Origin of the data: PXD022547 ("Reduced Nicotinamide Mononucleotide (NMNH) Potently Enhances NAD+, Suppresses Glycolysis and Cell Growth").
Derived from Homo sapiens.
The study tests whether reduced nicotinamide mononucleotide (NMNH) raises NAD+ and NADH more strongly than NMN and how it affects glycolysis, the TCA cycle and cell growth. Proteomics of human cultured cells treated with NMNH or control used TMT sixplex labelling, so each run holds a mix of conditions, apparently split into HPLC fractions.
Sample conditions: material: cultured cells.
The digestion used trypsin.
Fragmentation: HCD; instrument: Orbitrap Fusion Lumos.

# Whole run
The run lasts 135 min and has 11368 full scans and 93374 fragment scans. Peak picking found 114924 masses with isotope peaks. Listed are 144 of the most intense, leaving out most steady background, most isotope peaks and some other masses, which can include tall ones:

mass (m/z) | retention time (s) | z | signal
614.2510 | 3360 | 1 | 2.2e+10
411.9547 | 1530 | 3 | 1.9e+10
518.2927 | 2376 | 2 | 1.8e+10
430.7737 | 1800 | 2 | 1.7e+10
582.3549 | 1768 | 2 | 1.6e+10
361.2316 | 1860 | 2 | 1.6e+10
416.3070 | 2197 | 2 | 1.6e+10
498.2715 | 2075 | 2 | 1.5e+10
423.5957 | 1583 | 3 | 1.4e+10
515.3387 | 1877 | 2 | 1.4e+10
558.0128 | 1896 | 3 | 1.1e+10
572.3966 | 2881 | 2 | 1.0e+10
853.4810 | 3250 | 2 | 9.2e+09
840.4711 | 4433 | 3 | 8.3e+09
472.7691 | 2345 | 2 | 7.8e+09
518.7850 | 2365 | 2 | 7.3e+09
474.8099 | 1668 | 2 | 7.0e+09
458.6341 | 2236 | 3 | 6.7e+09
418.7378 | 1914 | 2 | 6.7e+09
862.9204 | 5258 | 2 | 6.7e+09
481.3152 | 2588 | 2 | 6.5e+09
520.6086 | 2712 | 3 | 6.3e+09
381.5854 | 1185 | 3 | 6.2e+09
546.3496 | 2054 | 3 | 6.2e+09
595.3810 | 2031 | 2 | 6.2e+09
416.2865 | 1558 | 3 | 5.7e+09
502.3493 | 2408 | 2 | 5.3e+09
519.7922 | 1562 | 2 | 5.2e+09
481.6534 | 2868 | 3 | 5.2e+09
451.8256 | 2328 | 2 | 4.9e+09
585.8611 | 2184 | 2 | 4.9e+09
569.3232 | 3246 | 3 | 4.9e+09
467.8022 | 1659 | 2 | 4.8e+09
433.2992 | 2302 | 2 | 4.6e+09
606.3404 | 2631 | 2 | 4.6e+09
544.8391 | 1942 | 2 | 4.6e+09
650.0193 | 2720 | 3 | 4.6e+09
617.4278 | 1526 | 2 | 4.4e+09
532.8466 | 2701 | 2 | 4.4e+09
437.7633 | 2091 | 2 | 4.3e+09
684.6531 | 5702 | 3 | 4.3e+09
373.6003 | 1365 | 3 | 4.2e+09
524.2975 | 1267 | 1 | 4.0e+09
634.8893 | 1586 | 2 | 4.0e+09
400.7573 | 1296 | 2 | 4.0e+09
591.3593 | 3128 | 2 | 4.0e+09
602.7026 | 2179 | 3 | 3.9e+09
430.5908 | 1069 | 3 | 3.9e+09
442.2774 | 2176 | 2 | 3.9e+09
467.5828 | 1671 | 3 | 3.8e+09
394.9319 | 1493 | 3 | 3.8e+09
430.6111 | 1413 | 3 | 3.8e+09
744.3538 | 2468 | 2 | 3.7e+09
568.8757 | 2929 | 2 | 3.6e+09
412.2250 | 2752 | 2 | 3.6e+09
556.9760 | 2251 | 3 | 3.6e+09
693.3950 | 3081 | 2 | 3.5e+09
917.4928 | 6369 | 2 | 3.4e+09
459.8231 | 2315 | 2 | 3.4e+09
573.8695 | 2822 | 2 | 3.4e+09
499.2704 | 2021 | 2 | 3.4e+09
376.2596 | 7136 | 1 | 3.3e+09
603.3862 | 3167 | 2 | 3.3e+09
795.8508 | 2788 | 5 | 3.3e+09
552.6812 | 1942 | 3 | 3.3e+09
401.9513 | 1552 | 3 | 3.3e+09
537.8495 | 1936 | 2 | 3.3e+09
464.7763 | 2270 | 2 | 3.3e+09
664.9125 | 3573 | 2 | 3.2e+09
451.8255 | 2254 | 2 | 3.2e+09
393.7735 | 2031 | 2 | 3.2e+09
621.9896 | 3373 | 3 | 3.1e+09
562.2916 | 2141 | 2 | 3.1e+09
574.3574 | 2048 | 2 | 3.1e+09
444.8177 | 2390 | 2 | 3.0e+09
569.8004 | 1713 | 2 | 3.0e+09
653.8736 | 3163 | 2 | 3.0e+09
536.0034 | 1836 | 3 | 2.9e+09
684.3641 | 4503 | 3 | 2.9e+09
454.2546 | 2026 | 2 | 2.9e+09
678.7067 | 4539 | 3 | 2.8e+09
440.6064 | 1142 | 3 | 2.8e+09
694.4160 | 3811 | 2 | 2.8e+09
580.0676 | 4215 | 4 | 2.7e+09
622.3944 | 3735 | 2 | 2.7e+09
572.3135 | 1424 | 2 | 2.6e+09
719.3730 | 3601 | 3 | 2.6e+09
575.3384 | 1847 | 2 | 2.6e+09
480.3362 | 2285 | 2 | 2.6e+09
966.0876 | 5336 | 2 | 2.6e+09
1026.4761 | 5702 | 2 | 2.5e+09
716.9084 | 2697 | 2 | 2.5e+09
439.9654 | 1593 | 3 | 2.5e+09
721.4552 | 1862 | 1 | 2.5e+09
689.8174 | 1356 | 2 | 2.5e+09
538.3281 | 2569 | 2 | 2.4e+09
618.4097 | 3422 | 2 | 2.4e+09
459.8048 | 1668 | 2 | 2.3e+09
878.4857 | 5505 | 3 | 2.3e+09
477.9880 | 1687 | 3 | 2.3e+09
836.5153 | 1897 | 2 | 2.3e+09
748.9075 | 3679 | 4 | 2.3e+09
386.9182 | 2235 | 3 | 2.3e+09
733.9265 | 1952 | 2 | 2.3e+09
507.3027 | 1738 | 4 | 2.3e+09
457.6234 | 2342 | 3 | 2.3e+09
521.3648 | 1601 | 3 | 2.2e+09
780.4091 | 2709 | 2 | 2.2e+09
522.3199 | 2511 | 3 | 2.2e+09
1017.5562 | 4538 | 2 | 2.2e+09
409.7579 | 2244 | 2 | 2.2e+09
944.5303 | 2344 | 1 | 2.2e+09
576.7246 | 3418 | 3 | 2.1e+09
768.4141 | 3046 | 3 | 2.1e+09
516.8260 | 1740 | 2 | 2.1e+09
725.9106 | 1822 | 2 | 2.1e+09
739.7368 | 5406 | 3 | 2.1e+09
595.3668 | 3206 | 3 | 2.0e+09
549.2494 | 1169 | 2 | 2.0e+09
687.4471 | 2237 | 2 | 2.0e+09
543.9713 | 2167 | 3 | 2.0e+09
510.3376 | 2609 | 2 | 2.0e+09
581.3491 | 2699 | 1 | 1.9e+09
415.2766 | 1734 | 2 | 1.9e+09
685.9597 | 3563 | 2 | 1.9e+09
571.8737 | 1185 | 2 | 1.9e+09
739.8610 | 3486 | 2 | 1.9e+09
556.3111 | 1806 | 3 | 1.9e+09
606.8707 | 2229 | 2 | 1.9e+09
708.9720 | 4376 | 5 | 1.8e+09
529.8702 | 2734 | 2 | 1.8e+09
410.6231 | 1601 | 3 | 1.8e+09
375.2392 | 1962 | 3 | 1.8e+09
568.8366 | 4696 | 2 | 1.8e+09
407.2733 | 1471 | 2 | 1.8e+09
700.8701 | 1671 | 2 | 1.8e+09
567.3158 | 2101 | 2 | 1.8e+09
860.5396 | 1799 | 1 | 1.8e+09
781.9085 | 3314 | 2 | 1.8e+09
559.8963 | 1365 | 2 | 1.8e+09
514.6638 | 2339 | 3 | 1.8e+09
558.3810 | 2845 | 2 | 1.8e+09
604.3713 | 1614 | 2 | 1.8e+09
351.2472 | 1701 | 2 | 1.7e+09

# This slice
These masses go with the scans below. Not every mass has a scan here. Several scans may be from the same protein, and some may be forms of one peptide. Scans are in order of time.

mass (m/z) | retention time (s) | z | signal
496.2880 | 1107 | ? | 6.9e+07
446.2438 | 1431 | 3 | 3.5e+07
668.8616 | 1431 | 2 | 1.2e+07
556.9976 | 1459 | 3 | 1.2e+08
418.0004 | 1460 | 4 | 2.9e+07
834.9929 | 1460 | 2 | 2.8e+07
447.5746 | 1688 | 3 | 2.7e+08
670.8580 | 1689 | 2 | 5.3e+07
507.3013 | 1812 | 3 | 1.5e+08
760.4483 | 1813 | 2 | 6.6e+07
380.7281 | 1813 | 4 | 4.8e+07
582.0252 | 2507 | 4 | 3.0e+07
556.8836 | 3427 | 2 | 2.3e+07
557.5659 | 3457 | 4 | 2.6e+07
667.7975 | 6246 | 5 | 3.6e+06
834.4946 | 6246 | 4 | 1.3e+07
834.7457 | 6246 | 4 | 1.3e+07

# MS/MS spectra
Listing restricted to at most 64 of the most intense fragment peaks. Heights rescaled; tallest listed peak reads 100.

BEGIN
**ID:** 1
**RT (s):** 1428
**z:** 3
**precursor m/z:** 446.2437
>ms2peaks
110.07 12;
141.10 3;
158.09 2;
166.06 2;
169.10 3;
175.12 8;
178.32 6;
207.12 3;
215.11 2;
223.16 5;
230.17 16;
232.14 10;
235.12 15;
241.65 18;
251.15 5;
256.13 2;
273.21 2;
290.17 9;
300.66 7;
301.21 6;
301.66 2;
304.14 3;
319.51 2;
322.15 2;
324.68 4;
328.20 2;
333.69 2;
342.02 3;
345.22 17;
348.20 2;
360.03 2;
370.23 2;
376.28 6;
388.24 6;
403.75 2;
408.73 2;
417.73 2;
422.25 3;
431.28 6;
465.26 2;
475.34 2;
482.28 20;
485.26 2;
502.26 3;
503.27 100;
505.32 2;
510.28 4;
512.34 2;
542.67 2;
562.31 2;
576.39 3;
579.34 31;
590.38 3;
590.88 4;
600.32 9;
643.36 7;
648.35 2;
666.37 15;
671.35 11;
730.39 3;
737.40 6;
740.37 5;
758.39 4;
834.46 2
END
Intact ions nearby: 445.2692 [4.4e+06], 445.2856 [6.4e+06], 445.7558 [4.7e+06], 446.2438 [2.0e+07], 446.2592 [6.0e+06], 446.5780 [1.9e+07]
What it could be:
1. (tmt)-ASDPASPHIGR (confidence 99%)
From: Supervillin (SVIL, O95425)
Labelled peaks: imm. H 110.07 | int(PA-CO) 141.10 | y(1)-NH3 158.09 | int(PA) 169.10 | y(1) 175.12 | int(PH-CO) 207.12 | y(2)-NH3 215.11 | int(HI-CO) 223.16 | tag ion 230.17 | y(2) 232.14 | int(PH) 235.12 | y(4)++ 241.65 | int(HI) 251.15 | int(PAS) 256.13 | a(1) 273.21 | y(5)++ 290.17 | b(1) 301.21 | int(SPH-H2O) 304.14 | int(SPH) 322.15 | y(6)-H2O++ 324.68 | y(3)-NH3 328.20 | y(6)++ 333.69 | y(3) 345.22 | int(PHI) 348.20 | b(2)-H2O 370.23 | b(2) 388.24 | y(8)-H2O++ 408.73 | y(8)++ 417.73 | y(4)-NH3 465.26 | y(4) 482.28 | b(3)-H2O 485.26 | b(3) 503.27 | y(5)-NH3 562.31 | y(5) 579.34 | b(4) 600.32 | a(5) 643.36 | y(6)-H2O 648.35 | y(6) 666.37 | b(5) 671.35 | a(6) 730.39 | y(7) 737.40 | b(6)-H2O 740.37 | b(6) 758.39 | y(8) 834.46

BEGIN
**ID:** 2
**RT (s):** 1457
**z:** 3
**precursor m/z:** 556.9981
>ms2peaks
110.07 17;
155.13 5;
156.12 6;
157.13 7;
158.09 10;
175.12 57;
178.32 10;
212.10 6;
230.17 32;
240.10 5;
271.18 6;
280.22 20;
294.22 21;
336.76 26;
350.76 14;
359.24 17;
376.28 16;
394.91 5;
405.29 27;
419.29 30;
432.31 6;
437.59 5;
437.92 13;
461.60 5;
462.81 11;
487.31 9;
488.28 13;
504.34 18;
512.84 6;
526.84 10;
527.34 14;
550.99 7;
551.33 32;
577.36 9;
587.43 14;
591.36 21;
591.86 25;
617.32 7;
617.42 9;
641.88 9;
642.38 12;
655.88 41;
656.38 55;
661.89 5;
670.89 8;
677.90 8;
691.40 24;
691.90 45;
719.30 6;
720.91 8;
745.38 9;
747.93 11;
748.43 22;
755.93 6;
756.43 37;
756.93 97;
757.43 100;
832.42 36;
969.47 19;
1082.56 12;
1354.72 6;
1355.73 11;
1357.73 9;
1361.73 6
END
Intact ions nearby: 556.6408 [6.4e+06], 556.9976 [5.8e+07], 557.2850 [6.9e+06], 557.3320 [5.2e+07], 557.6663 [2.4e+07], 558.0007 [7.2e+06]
What it could be:
1. (tmt)-K(tmt)IHSQEEALR (confidence 99%)
From: Pyridoxal kinase (PDXK, O00764)
Labelled peaks: imm. H 110.07 | y(1)-NH3 158.09 | y(1) 175.12 | tag ion 230.17 | y(2)-NH3 271.18 | b(1)++ 294.22 | b(2)++ 350.76 | y(3) 359.24 | b(3)++ 419.29 | b(4)++ 462.81 | y(4) 488.28 | b(5)++ 526.84 | b(5)++ 13C 527.34 | parent-H2O+++ 550.99 | parent-NH3+++ 551.33 | b(1) 587.43 | b(6)++ 591.36 | b(6)++ 13C 591.86 | y(5) 617.32 | b(7)++ 655.88 | b(7)++ 13C 656.38 | b(8)++ 691.40 | y(6) 745.38 | y(7) 832.42 | y(8) 969.47 | y(9) 1082.56

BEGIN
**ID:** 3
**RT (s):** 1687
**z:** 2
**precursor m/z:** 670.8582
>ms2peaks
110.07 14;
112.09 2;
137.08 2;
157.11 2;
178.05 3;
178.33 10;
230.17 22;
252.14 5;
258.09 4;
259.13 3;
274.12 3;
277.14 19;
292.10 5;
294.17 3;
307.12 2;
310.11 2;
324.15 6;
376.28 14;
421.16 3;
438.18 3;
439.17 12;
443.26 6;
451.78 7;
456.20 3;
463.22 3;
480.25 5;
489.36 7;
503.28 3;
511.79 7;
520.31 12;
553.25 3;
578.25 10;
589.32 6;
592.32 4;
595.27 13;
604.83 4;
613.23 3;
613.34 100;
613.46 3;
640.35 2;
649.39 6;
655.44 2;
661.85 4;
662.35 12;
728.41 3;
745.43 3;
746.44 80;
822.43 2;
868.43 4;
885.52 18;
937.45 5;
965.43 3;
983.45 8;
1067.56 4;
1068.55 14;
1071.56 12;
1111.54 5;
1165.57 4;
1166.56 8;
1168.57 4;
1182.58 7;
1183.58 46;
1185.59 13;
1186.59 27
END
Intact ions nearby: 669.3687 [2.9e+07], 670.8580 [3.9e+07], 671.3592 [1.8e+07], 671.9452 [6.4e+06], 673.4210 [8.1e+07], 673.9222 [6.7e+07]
What it could be:
1. DWHRPC(cam)LK(tmt) (confidence 99%)
From: Cysteine-rich protein 1 (CRIP1, P50238)
Labelled peaks: imm. H 110.07 | imm. R-NH3 112.09 | tag ion 230.17 | int(PC(cam)) 258.09 | a(2) 274.12 | int(HR) 294.17 | int(WH) 324.15 | y(1) 376.28 | b(3)-H2O 421.16 | b(3) 439.17 | y(5)-NH3++ 443.26 | y(5)++ 451.78 | int(WHR) 480.25 | y(2) 489.36 | y(6)-NH3++ 511.79 | y(6)++ 520.31 | b(4)-NH3 578.25 | b(4) 595.27 | y(7)-NH3++ 604.83 | y(7)++ 613.34 | y(3) 649.39 | parent-H2O++ 661.85 | parent-NH3++ 662.35 | y(4) 746.44 | y(5)-NH3 885.52 | a(7) 937.45 | b(7) 965.43

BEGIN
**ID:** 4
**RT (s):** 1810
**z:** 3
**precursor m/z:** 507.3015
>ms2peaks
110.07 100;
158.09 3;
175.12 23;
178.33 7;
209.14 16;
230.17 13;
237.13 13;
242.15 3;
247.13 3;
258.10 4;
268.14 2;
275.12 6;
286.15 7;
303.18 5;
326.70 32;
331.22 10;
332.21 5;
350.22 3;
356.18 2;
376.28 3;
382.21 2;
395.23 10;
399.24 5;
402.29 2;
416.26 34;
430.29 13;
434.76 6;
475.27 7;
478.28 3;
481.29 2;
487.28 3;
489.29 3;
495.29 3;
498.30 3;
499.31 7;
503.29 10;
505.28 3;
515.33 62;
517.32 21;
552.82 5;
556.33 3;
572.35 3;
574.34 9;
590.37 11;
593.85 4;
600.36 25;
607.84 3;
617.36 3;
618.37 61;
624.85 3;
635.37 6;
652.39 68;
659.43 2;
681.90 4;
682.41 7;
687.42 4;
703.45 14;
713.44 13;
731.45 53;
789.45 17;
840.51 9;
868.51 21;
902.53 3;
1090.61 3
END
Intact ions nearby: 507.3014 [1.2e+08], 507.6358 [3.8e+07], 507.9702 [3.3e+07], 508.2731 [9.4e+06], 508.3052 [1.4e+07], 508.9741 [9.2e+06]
What it could be:
1. (tmt)-TVSTLHHVLQR (confidence 99%)
From: Pyridoxal kinase (PDXK, O00764)
Labelled peaks: imm. H 110.07 | y(1)-NH3 158.09 | y(1) 175.12 | int(HV-CO) 209.14 | tag ion 230.17 | int(HV) 237.13 | int(LQ) 242.15 | int(HH-CO) 247.13 | int(HH) 275.12 | y(2)-NH3 286.15 | y(2) 303.18 | y(5)++ 326.70 | b(1) 331.22 | int(HVL) 350.22 | y(6)++ 395.23 | y(3)-NH3 399.24 | a(2) 402.29 | y(3) 416.26 | b(2) 430.29 | b(6)++ 434.76 | int(HVLQ) 478.28 | int(LHHV) 487.28 | y(4)-NH3 498.30 | b(3)-H2O 499.31 | b(7)++ 503.29 | y(4) 515.33 | b(3) 517.32 | b(8)++ 552.82 | a(4) 590.37 | b(4)-H2O 600.36 | b(4) 618.37 | y(5) 652.39 | a(5) 703.45 | b(5)-H2O 713.44 | b(5) 731.45 | y(6) 789.45 | a(6) 840.51 | b(6) 868.51 | y(7) 902.53 | y(9) 1090.61

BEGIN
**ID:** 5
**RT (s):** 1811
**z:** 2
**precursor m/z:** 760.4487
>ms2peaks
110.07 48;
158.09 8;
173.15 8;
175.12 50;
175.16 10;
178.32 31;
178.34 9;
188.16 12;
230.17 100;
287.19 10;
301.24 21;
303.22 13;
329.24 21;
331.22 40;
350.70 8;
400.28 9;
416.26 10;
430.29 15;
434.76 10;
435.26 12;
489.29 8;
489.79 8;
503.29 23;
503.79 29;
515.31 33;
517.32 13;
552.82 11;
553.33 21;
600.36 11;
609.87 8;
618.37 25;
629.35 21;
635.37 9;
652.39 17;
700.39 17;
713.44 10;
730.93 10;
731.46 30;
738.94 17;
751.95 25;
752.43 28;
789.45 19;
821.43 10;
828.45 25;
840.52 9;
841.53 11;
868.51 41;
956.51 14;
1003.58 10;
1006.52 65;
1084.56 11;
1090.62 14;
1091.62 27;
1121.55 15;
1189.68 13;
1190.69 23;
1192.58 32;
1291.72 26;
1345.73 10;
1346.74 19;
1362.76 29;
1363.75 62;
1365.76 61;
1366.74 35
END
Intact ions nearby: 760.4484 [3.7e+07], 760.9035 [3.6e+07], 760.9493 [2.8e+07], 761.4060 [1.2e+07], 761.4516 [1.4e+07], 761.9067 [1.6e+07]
The same neutral mass as scan 4, at another charge and at about the same time. The peaks in common include that scan's b(6)++, b(7)++, b(8)++, y(1), y(3), y(5), y(6) and y(9).
What it could be:
1. (tmt)-TVSTLHHVLQR (confidence 99%)
From: Pyridoxal kinase (PDXK, O00764)
Labelled peaks: imm. H 110.07 | y(1)-NH3 158.09 | y(1) 175.12 | tag ion 230.17 | a(1) 303.22 | b(1) 331.22 | y(3) 416.26 | b(2) 430.29 | b(6)++ 434.76 | b(7)++ 503.29 | b(7)++ 13C 503.79 | b(3) 517.32 | b(8)++ 552.82 | b(4)-H2O 600.36 | b(4) 618.37 | y(5)-NH3 635.37 | y(5) 652.39 | b(5)-H2O 713.44 | b(5) 731.46 | parent-NH3++ 751.95 | y(6) 789.45 | a(6) 840.52 | b(6) 868.51 | y(8) 1003.58 | y(9) 1090.62 | y(10) 1189.68
Further peaks fit a co-eluting peptide: (tmt)-VADNAQQQYVR (2+, m/z 760.90): b(2) 400.28 | b(4) 629.35 | b(5) 700.39 | y(6) 821.43 | b(6) 828.45 | b(7) 956.51 | b(8) 1084.56 | y(9) 1121.55 | y(10) 1192.58

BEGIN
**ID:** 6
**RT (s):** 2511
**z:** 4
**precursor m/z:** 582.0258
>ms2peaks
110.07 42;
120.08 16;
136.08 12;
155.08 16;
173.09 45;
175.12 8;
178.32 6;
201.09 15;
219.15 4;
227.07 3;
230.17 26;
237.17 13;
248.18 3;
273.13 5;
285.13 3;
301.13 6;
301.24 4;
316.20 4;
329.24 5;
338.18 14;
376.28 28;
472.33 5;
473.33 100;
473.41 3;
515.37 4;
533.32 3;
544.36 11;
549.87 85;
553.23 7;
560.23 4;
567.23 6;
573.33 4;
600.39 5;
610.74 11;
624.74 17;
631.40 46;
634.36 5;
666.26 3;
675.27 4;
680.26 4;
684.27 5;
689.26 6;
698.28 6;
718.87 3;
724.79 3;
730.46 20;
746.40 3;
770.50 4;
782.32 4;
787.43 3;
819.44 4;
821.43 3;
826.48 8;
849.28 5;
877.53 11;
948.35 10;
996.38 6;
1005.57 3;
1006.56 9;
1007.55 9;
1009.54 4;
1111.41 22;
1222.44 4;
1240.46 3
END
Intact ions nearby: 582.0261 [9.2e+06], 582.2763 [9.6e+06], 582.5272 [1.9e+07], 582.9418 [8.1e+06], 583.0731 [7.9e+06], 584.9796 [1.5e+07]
What it could be:
1. AEDSGEYHC(cam)VYHFVSAPK(tmt) (confidence 90%)
From: Neuroplastin (NPTN, Q9Y639)
Labelled peaks: imm. H 110.07 | imm. F 120.08 | imm. Y 136.08 | a(2) 173.09 | b(2) 201.09 | tag ion 230.17 | y(2)++ 237.17 | int(YH-CO) 273.13 | int(HF) 285.13 | int(YH) 301.13 | y(4)++ 316.20 | y(1) 376.28 | y(2) 473.33 | y(3) 544.36 | int(YHC(cam)V) 560.23 | y(4) 631.40 | y(10)++ 718.87 | y(5) 730.46 | y(6) 877.53

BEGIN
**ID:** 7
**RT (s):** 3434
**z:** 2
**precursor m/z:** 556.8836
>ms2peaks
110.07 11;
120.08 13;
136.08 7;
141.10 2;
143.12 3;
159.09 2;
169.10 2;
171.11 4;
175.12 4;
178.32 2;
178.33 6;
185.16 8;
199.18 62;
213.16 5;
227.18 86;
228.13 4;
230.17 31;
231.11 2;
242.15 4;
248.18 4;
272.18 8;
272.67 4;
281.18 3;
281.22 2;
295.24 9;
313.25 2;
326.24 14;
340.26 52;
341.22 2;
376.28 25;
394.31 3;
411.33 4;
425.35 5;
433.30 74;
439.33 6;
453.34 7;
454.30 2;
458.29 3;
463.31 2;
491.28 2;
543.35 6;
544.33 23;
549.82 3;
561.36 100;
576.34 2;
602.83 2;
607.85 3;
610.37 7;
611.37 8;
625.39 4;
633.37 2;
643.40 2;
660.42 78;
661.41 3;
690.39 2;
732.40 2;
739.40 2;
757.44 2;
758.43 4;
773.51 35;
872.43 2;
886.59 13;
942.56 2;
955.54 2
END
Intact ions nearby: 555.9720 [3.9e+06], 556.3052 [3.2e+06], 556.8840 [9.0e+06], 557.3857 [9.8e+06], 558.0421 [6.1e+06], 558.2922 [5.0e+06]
What it could be:
1. LLLLVQGK(tmt) (confidence 99%)
From: Nucleolar protein 3 (NOL3, O60936)
Labelled peaks: int(LV-CO) 185.16 | a(2) 199.18 | int(LV) 213.16 | b(2) 227.18 | int(VQ) 228.13 | tag ion 230.17 | int(LLV) 326.24 | b(3) 340.26 | int(LVQ) 341.22 | y(1) 376.28 | a(4) 425.35 | y(2) 433.30 | int(LLLV) 439.33 | b(4) 453.34 | int(LLVQ) 454.30 | y(3)-H2O 543.35 | y(3)-NH3 544.33 | y(3) 561.36 | y(4)-NH3 643.40 | y(4) 660.42 | y(5) 773.51 | y(6) 886.59

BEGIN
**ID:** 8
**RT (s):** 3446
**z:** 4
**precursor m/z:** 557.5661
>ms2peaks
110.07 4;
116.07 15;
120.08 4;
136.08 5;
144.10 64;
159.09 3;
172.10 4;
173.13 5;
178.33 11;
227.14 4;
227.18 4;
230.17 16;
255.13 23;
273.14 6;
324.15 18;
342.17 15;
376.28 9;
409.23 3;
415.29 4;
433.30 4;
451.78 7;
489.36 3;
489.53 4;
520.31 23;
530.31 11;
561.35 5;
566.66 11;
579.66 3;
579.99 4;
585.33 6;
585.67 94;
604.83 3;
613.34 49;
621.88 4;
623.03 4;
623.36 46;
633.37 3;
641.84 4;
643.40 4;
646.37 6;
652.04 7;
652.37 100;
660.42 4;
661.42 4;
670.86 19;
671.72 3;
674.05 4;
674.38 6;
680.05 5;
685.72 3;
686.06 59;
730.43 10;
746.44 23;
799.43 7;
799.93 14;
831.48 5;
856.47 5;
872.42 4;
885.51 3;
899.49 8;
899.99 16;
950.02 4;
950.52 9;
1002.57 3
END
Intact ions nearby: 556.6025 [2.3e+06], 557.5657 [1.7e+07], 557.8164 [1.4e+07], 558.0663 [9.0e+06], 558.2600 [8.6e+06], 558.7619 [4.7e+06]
Compared with scan 3, this peptide measures about 886.53 Da heavier. The peaks in common include scan 3's y(1), y(2), y(4), y(5)++, y(6)++ and y(7)++.
What it could be:
1. (tmt)-VTSLGK(lac)DWHRPC(cam)LK(tmt) (confidence 70%)
2. anything else (confidence 30%)
From: Cysteine-rich protein 1 (CRIP1, P50238), if the peptide is right
Labelled peaks: imm. H 110.07 | imm. W 159.09 | tag ion 230.17 | y(1) 376.28 | y(7)+++ 409.23 | y(5)++ 451.78 | y(2) 489.36 | y(6)++ 520.31 | y(7)-NH3++ 604.83 | y(7)++ 613.34 | y(8)++ 670.86 | y(4) 746.44 | y(10)++ 799.43 | y(5)-NH3 885.51 | y(12)++ 899.49 | y(12)++ 13C 899.99 | y(13)++ 950.02 | y(13)++ 13C 950.52 | b(7) 1002.57

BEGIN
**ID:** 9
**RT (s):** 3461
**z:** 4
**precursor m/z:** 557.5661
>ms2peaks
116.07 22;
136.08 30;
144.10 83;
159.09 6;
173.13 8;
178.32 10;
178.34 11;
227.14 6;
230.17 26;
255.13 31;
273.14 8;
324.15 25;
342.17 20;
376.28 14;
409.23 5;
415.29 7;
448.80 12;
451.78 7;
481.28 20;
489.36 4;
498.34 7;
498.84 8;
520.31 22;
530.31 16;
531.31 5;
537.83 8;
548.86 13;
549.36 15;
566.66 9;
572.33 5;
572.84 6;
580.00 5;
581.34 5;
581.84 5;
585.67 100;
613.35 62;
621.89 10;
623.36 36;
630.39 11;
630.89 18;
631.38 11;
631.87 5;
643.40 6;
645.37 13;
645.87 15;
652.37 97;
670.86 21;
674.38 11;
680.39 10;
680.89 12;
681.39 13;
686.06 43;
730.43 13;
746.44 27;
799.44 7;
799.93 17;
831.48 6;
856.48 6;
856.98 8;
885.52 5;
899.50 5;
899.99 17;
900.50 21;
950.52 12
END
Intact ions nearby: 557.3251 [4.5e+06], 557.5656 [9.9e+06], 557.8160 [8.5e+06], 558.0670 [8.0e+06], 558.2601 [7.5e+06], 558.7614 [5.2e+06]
Against scan 3, this peptide measures about 886.53 Da heavier. Recurring here: that scan's y(1), y(2), y(4), y(5)++, y(6)++ and y(7)++.
What it could be:
1. (tmt)-VTSLGK(lac)DWHRPC(cam)LK(tmt) (confidence 70%)
2. anything else (confidence 30%)
From: Cysteine-rich protein 1 (CRIP1, P50238), if the peptide is right
Labelled peaks: imm. W 159.09 | tag ion 230.17 | y(1) 376.28 | y(7)+++ 409.23 | y(5)++ 451.78 | y(2) 489.36 | y(6)++ 520.31 | y(7)++ 613.35 | b(4) 630.39 | y(3)-H2O 631.38 | y(8)++ 670.86 | y(4) 746.44 | y(10)++ 799.44 | y(5)-NH3 885.52

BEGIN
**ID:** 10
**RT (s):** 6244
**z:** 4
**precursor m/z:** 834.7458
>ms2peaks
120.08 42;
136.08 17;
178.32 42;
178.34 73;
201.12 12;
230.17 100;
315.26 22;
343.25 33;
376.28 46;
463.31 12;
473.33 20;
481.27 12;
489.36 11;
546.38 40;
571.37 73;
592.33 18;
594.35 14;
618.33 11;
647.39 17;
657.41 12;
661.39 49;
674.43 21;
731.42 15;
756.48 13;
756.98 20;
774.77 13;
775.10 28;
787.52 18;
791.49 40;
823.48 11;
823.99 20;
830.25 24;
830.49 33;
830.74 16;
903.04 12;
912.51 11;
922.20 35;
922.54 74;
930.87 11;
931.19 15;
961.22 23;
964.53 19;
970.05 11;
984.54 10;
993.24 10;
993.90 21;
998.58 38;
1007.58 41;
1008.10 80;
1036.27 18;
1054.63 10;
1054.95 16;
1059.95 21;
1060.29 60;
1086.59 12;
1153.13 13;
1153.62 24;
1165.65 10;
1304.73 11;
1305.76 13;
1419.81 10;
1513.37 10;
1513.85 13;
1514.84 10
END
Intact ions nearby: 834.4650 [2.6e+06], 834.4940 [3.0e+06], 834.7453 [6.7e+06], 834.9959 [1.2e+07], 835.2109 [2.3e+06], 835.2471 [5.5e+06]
What it could be:
1. (tmt)-LLDYTEK(tmt)PLYENLRDILLQGLK(tmt) isolated at M+1 (confidence 99%)
From: Serine/threonine-protein kinase VRK1 (VRK1, Q99986)
Labelled peaks: imm. Y 136.08 | tag ion 230.17 | a(1) 315.26 | b(1) 343.25 | y(1) 376.28 | y(2) 489.36 | y(3) 546.38 | b(3) 571.37 | y(4)-NH3 657.41 | b(7)++ 661.39 | y(4) 674.43 | y(11)++ 756.48 | y(11)++ 13C 756.98 | b(15)+++ 774.77 | b(15)+++ 13C 775.10 | y(5) 787.52 | parent-NH3++++ 830.25 | b(11)++ 912.51 | y(19)+++ 922.20 | y(19)+++ 13C 922.54 | b(6) 964.53 | y(15)-H2O++ 998.58 | y(15)++ 1007.58 | b(15)-NH3++ 1153.13 | b(7)-NH3 1304.73

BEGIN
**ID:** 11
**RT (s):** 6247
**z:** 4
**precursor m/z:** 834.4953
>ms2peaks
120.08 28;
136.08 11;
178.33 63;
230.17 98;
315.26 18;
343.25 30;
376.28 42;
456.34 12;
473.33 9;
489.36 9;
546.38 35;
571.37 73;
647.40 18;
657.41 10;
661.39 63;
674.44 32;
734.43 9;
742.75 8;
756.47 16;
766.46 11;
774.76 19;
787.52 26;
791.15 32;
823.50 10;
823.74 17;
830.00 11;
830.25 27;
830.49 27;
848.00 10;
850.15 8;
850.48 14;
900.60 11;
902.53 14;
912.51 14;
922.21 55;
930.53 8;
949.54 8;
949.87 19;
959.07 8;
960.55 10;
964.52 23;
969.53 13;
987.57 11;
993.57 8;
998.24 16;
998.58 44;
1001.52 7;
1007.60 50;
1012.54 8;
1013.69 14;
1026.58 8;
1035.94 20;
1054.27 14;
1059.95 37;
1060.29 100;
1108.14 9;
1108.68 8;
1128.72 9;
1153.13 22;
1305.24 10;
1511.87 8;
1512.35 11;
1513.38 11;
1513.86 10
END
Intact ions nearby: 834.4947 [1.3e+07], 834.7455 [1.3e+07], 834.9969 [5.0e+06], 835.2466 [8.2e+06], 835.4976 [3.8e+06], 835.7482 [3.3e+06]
What it could be:
1. (tmt)-LLDYTEK(tmt)PLYENLRDILLQGLK(tmt) (confidence 99%)
From: Serine/threonine-protein kinase VRK1 (VRK1, Q99986)
Labelled peaks: imm. Y 136.08 | tag ion 230.17 | a(1) 315.26 | b(1) 343.25 | y(1) 376.28 | b(2) 456.34 | y(2) 489.36 | y(3) 546.38 | b(3) 571.37 | y(4)-NH3 657.41 | b(7)++ 661.39 | y(4) 674.44 | b(4) 734.43 | y(11)++ 756.47 | b(9)++ 766.46 | b(15)+++ 774.76 | y(5) 787.52 | y(16)+++ 791.15 | parent-H2O++++ 830.00 | parent-NH3++++ 830.25 | parent-NH3++++ 13C 830.49 | b(10)++ 848.00 | b(17)+++ 850.15 | b(17)+++ 13C 850.48 | y(6) 900.60 | y(13)++ 902.53 | b(11)++ 912.51 | y(19)+++ 922.21 | b(19)+++ 930.53 | b(20)+++ 949.54 | b(20)+++ 13C 949.87 | y(14)++ 959.07 | y(20)+++ 960.55 | b(6) 964.52 | b(12)++ 969.53 | y(21)+++ 998.24 | y(21)+++ 13C 998.58 | y(15)++ 1007.60 | y(7) 1013.69 | y(8) 1128.72 | b(15)-NH3++ 1153.13

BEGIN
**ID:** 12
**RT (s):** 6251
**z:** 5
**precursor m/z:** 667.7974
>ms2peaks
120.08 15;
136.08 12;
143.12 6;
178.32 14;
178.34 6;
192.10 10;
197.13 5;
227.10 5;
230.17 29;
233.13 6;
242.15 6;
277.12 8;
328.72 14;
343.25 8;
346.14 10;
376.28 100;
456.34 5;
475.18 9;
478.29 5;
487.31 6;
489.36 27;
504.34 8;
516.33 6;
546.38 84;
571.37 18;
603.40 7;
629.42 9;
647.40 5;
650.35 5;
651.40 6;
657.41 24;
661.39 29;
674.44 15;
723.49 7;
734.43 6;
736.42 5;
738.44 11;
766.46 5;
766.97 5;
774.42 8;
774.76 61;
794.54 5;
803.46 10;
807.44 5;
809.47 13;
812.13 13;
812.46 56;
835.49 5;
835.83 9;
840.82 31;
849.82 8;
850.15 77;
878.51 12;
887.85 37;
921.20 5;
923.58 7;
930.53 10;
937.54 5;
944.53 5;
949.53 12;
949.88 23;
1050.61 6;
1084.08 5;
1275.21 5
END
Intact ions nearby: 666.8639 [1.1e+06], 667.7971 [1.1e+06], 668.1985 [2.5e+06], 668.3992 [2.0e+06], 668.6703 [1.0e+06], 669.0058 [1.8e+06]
Same neutral mass as scan 11, at another charge and at about the same time. Recurring here: that scan's b(15)+++, b(17)+++, b(19)+++, b(20)+++, y(1), y(2), y(3) and y(4).
What it could be:
1. (tmt)-LLDYTEK(tmt)PLYENLRDILLQGLK(tmt) (confidence 99%)
From: Serine/threonine-protein kinase VRK1 (VRK1, Q99986)
Labelled peaks: imm. Y 136.08 | tag ion 230.17 | int(LQ) 242.15 | b(1) 343.25 | y(1) 376.28 | b(2) 456.34 | int(EK(tmt)) 487.31 | y(2) 489.36 | y(3) 546.38 | b(3) 571.37 | y(4)-NH3 657.41 | b(7)++ 661.39 | y(4) 674.44 | b(4) 734.43 | b(14)+++ 736.42 | b(9)++ 766.46 | b(9)++ 13C 766.97 | b(15)+++ 774.76 | b(16)+++ 812.46 | b(17)+++ 850.15 | b(18)+++ 887.85 | b(19)+++ 930.53 | b(20)+++ 949.53 | b(20)+++ 13C 949.88

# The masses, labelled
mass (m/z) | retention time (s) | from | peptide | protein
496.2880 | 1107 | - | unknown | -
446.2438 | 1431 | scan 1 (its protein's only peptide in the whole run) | (tmt)-ASDPASPHIGR | SVIL (rests on one peptide)
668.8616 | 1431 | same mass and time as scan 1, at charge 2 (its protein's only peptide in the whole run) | (tmt)-ASDPASPHIGR | SVIL (rests on one peptide)
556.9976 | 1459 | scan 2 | (tmt)-K(tmt)IHSQEEALR | PDXK
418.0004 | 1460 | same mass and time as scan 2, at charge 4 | (tmt)-K(tmt)IHSQEEALR | PDXK
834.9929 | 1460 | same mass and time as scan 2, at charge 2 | (tmt)-K(tmt)IHSQEEALR | PDXK
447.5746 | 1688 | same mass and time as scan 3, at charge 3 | DWHRPC(cam)LK(tmt) | CRIP1
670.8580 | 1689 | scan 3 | DWHRPC(cam)LK(tmt) | CRIP1
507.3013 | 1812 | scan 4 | (tmt)-TVSTLHHVLQR | PDXK
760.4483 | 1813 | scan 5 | (tmt)-TVSTLHHVLQR | PDXK
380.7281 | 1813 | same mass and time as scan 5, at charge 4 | (tmt)-TVSTLHHVLQR | PDXK
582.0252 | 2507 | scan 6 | AEDSGEYHC(cam)VYHFVSAPK(tmt) | NPTN
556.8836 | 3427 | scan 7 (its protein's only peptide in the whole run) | LLLLVQGK(tmt) | NOL3 (rests on one peptide)
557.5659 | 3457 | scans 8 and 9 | (tmt)-VTSLGK(lac)DWHRPC(cam)LK(tmt) (uncertain) | CRIP1, if the peptide is right
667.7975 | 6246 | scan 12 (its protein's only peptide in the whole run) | (tmt)-LLDYTEK(tmt)PLYENLRDILLQGLK(tmt) | VRK1 (rests on one peptide)
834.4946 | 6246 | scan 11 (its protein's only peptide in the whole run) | (tmt)-LLDYTEK(tmt)PLYENLRDILLQGLK(tmt) | VRK1 (rests on one peptide)
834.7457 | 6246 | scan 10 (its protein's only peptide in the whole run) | (tmt)-LLDYTEK(tmt)PLYENLRDILLQGLK(tmt) isolated at M+1 | VRK1 (rests on one peptide)

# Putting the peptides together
- Scans 2, 4 and 5: 2 peptides of Pyridoxal kinase (PDXK, O00764). These scans cover residues 161-170 and 259-269 of its 312 residues.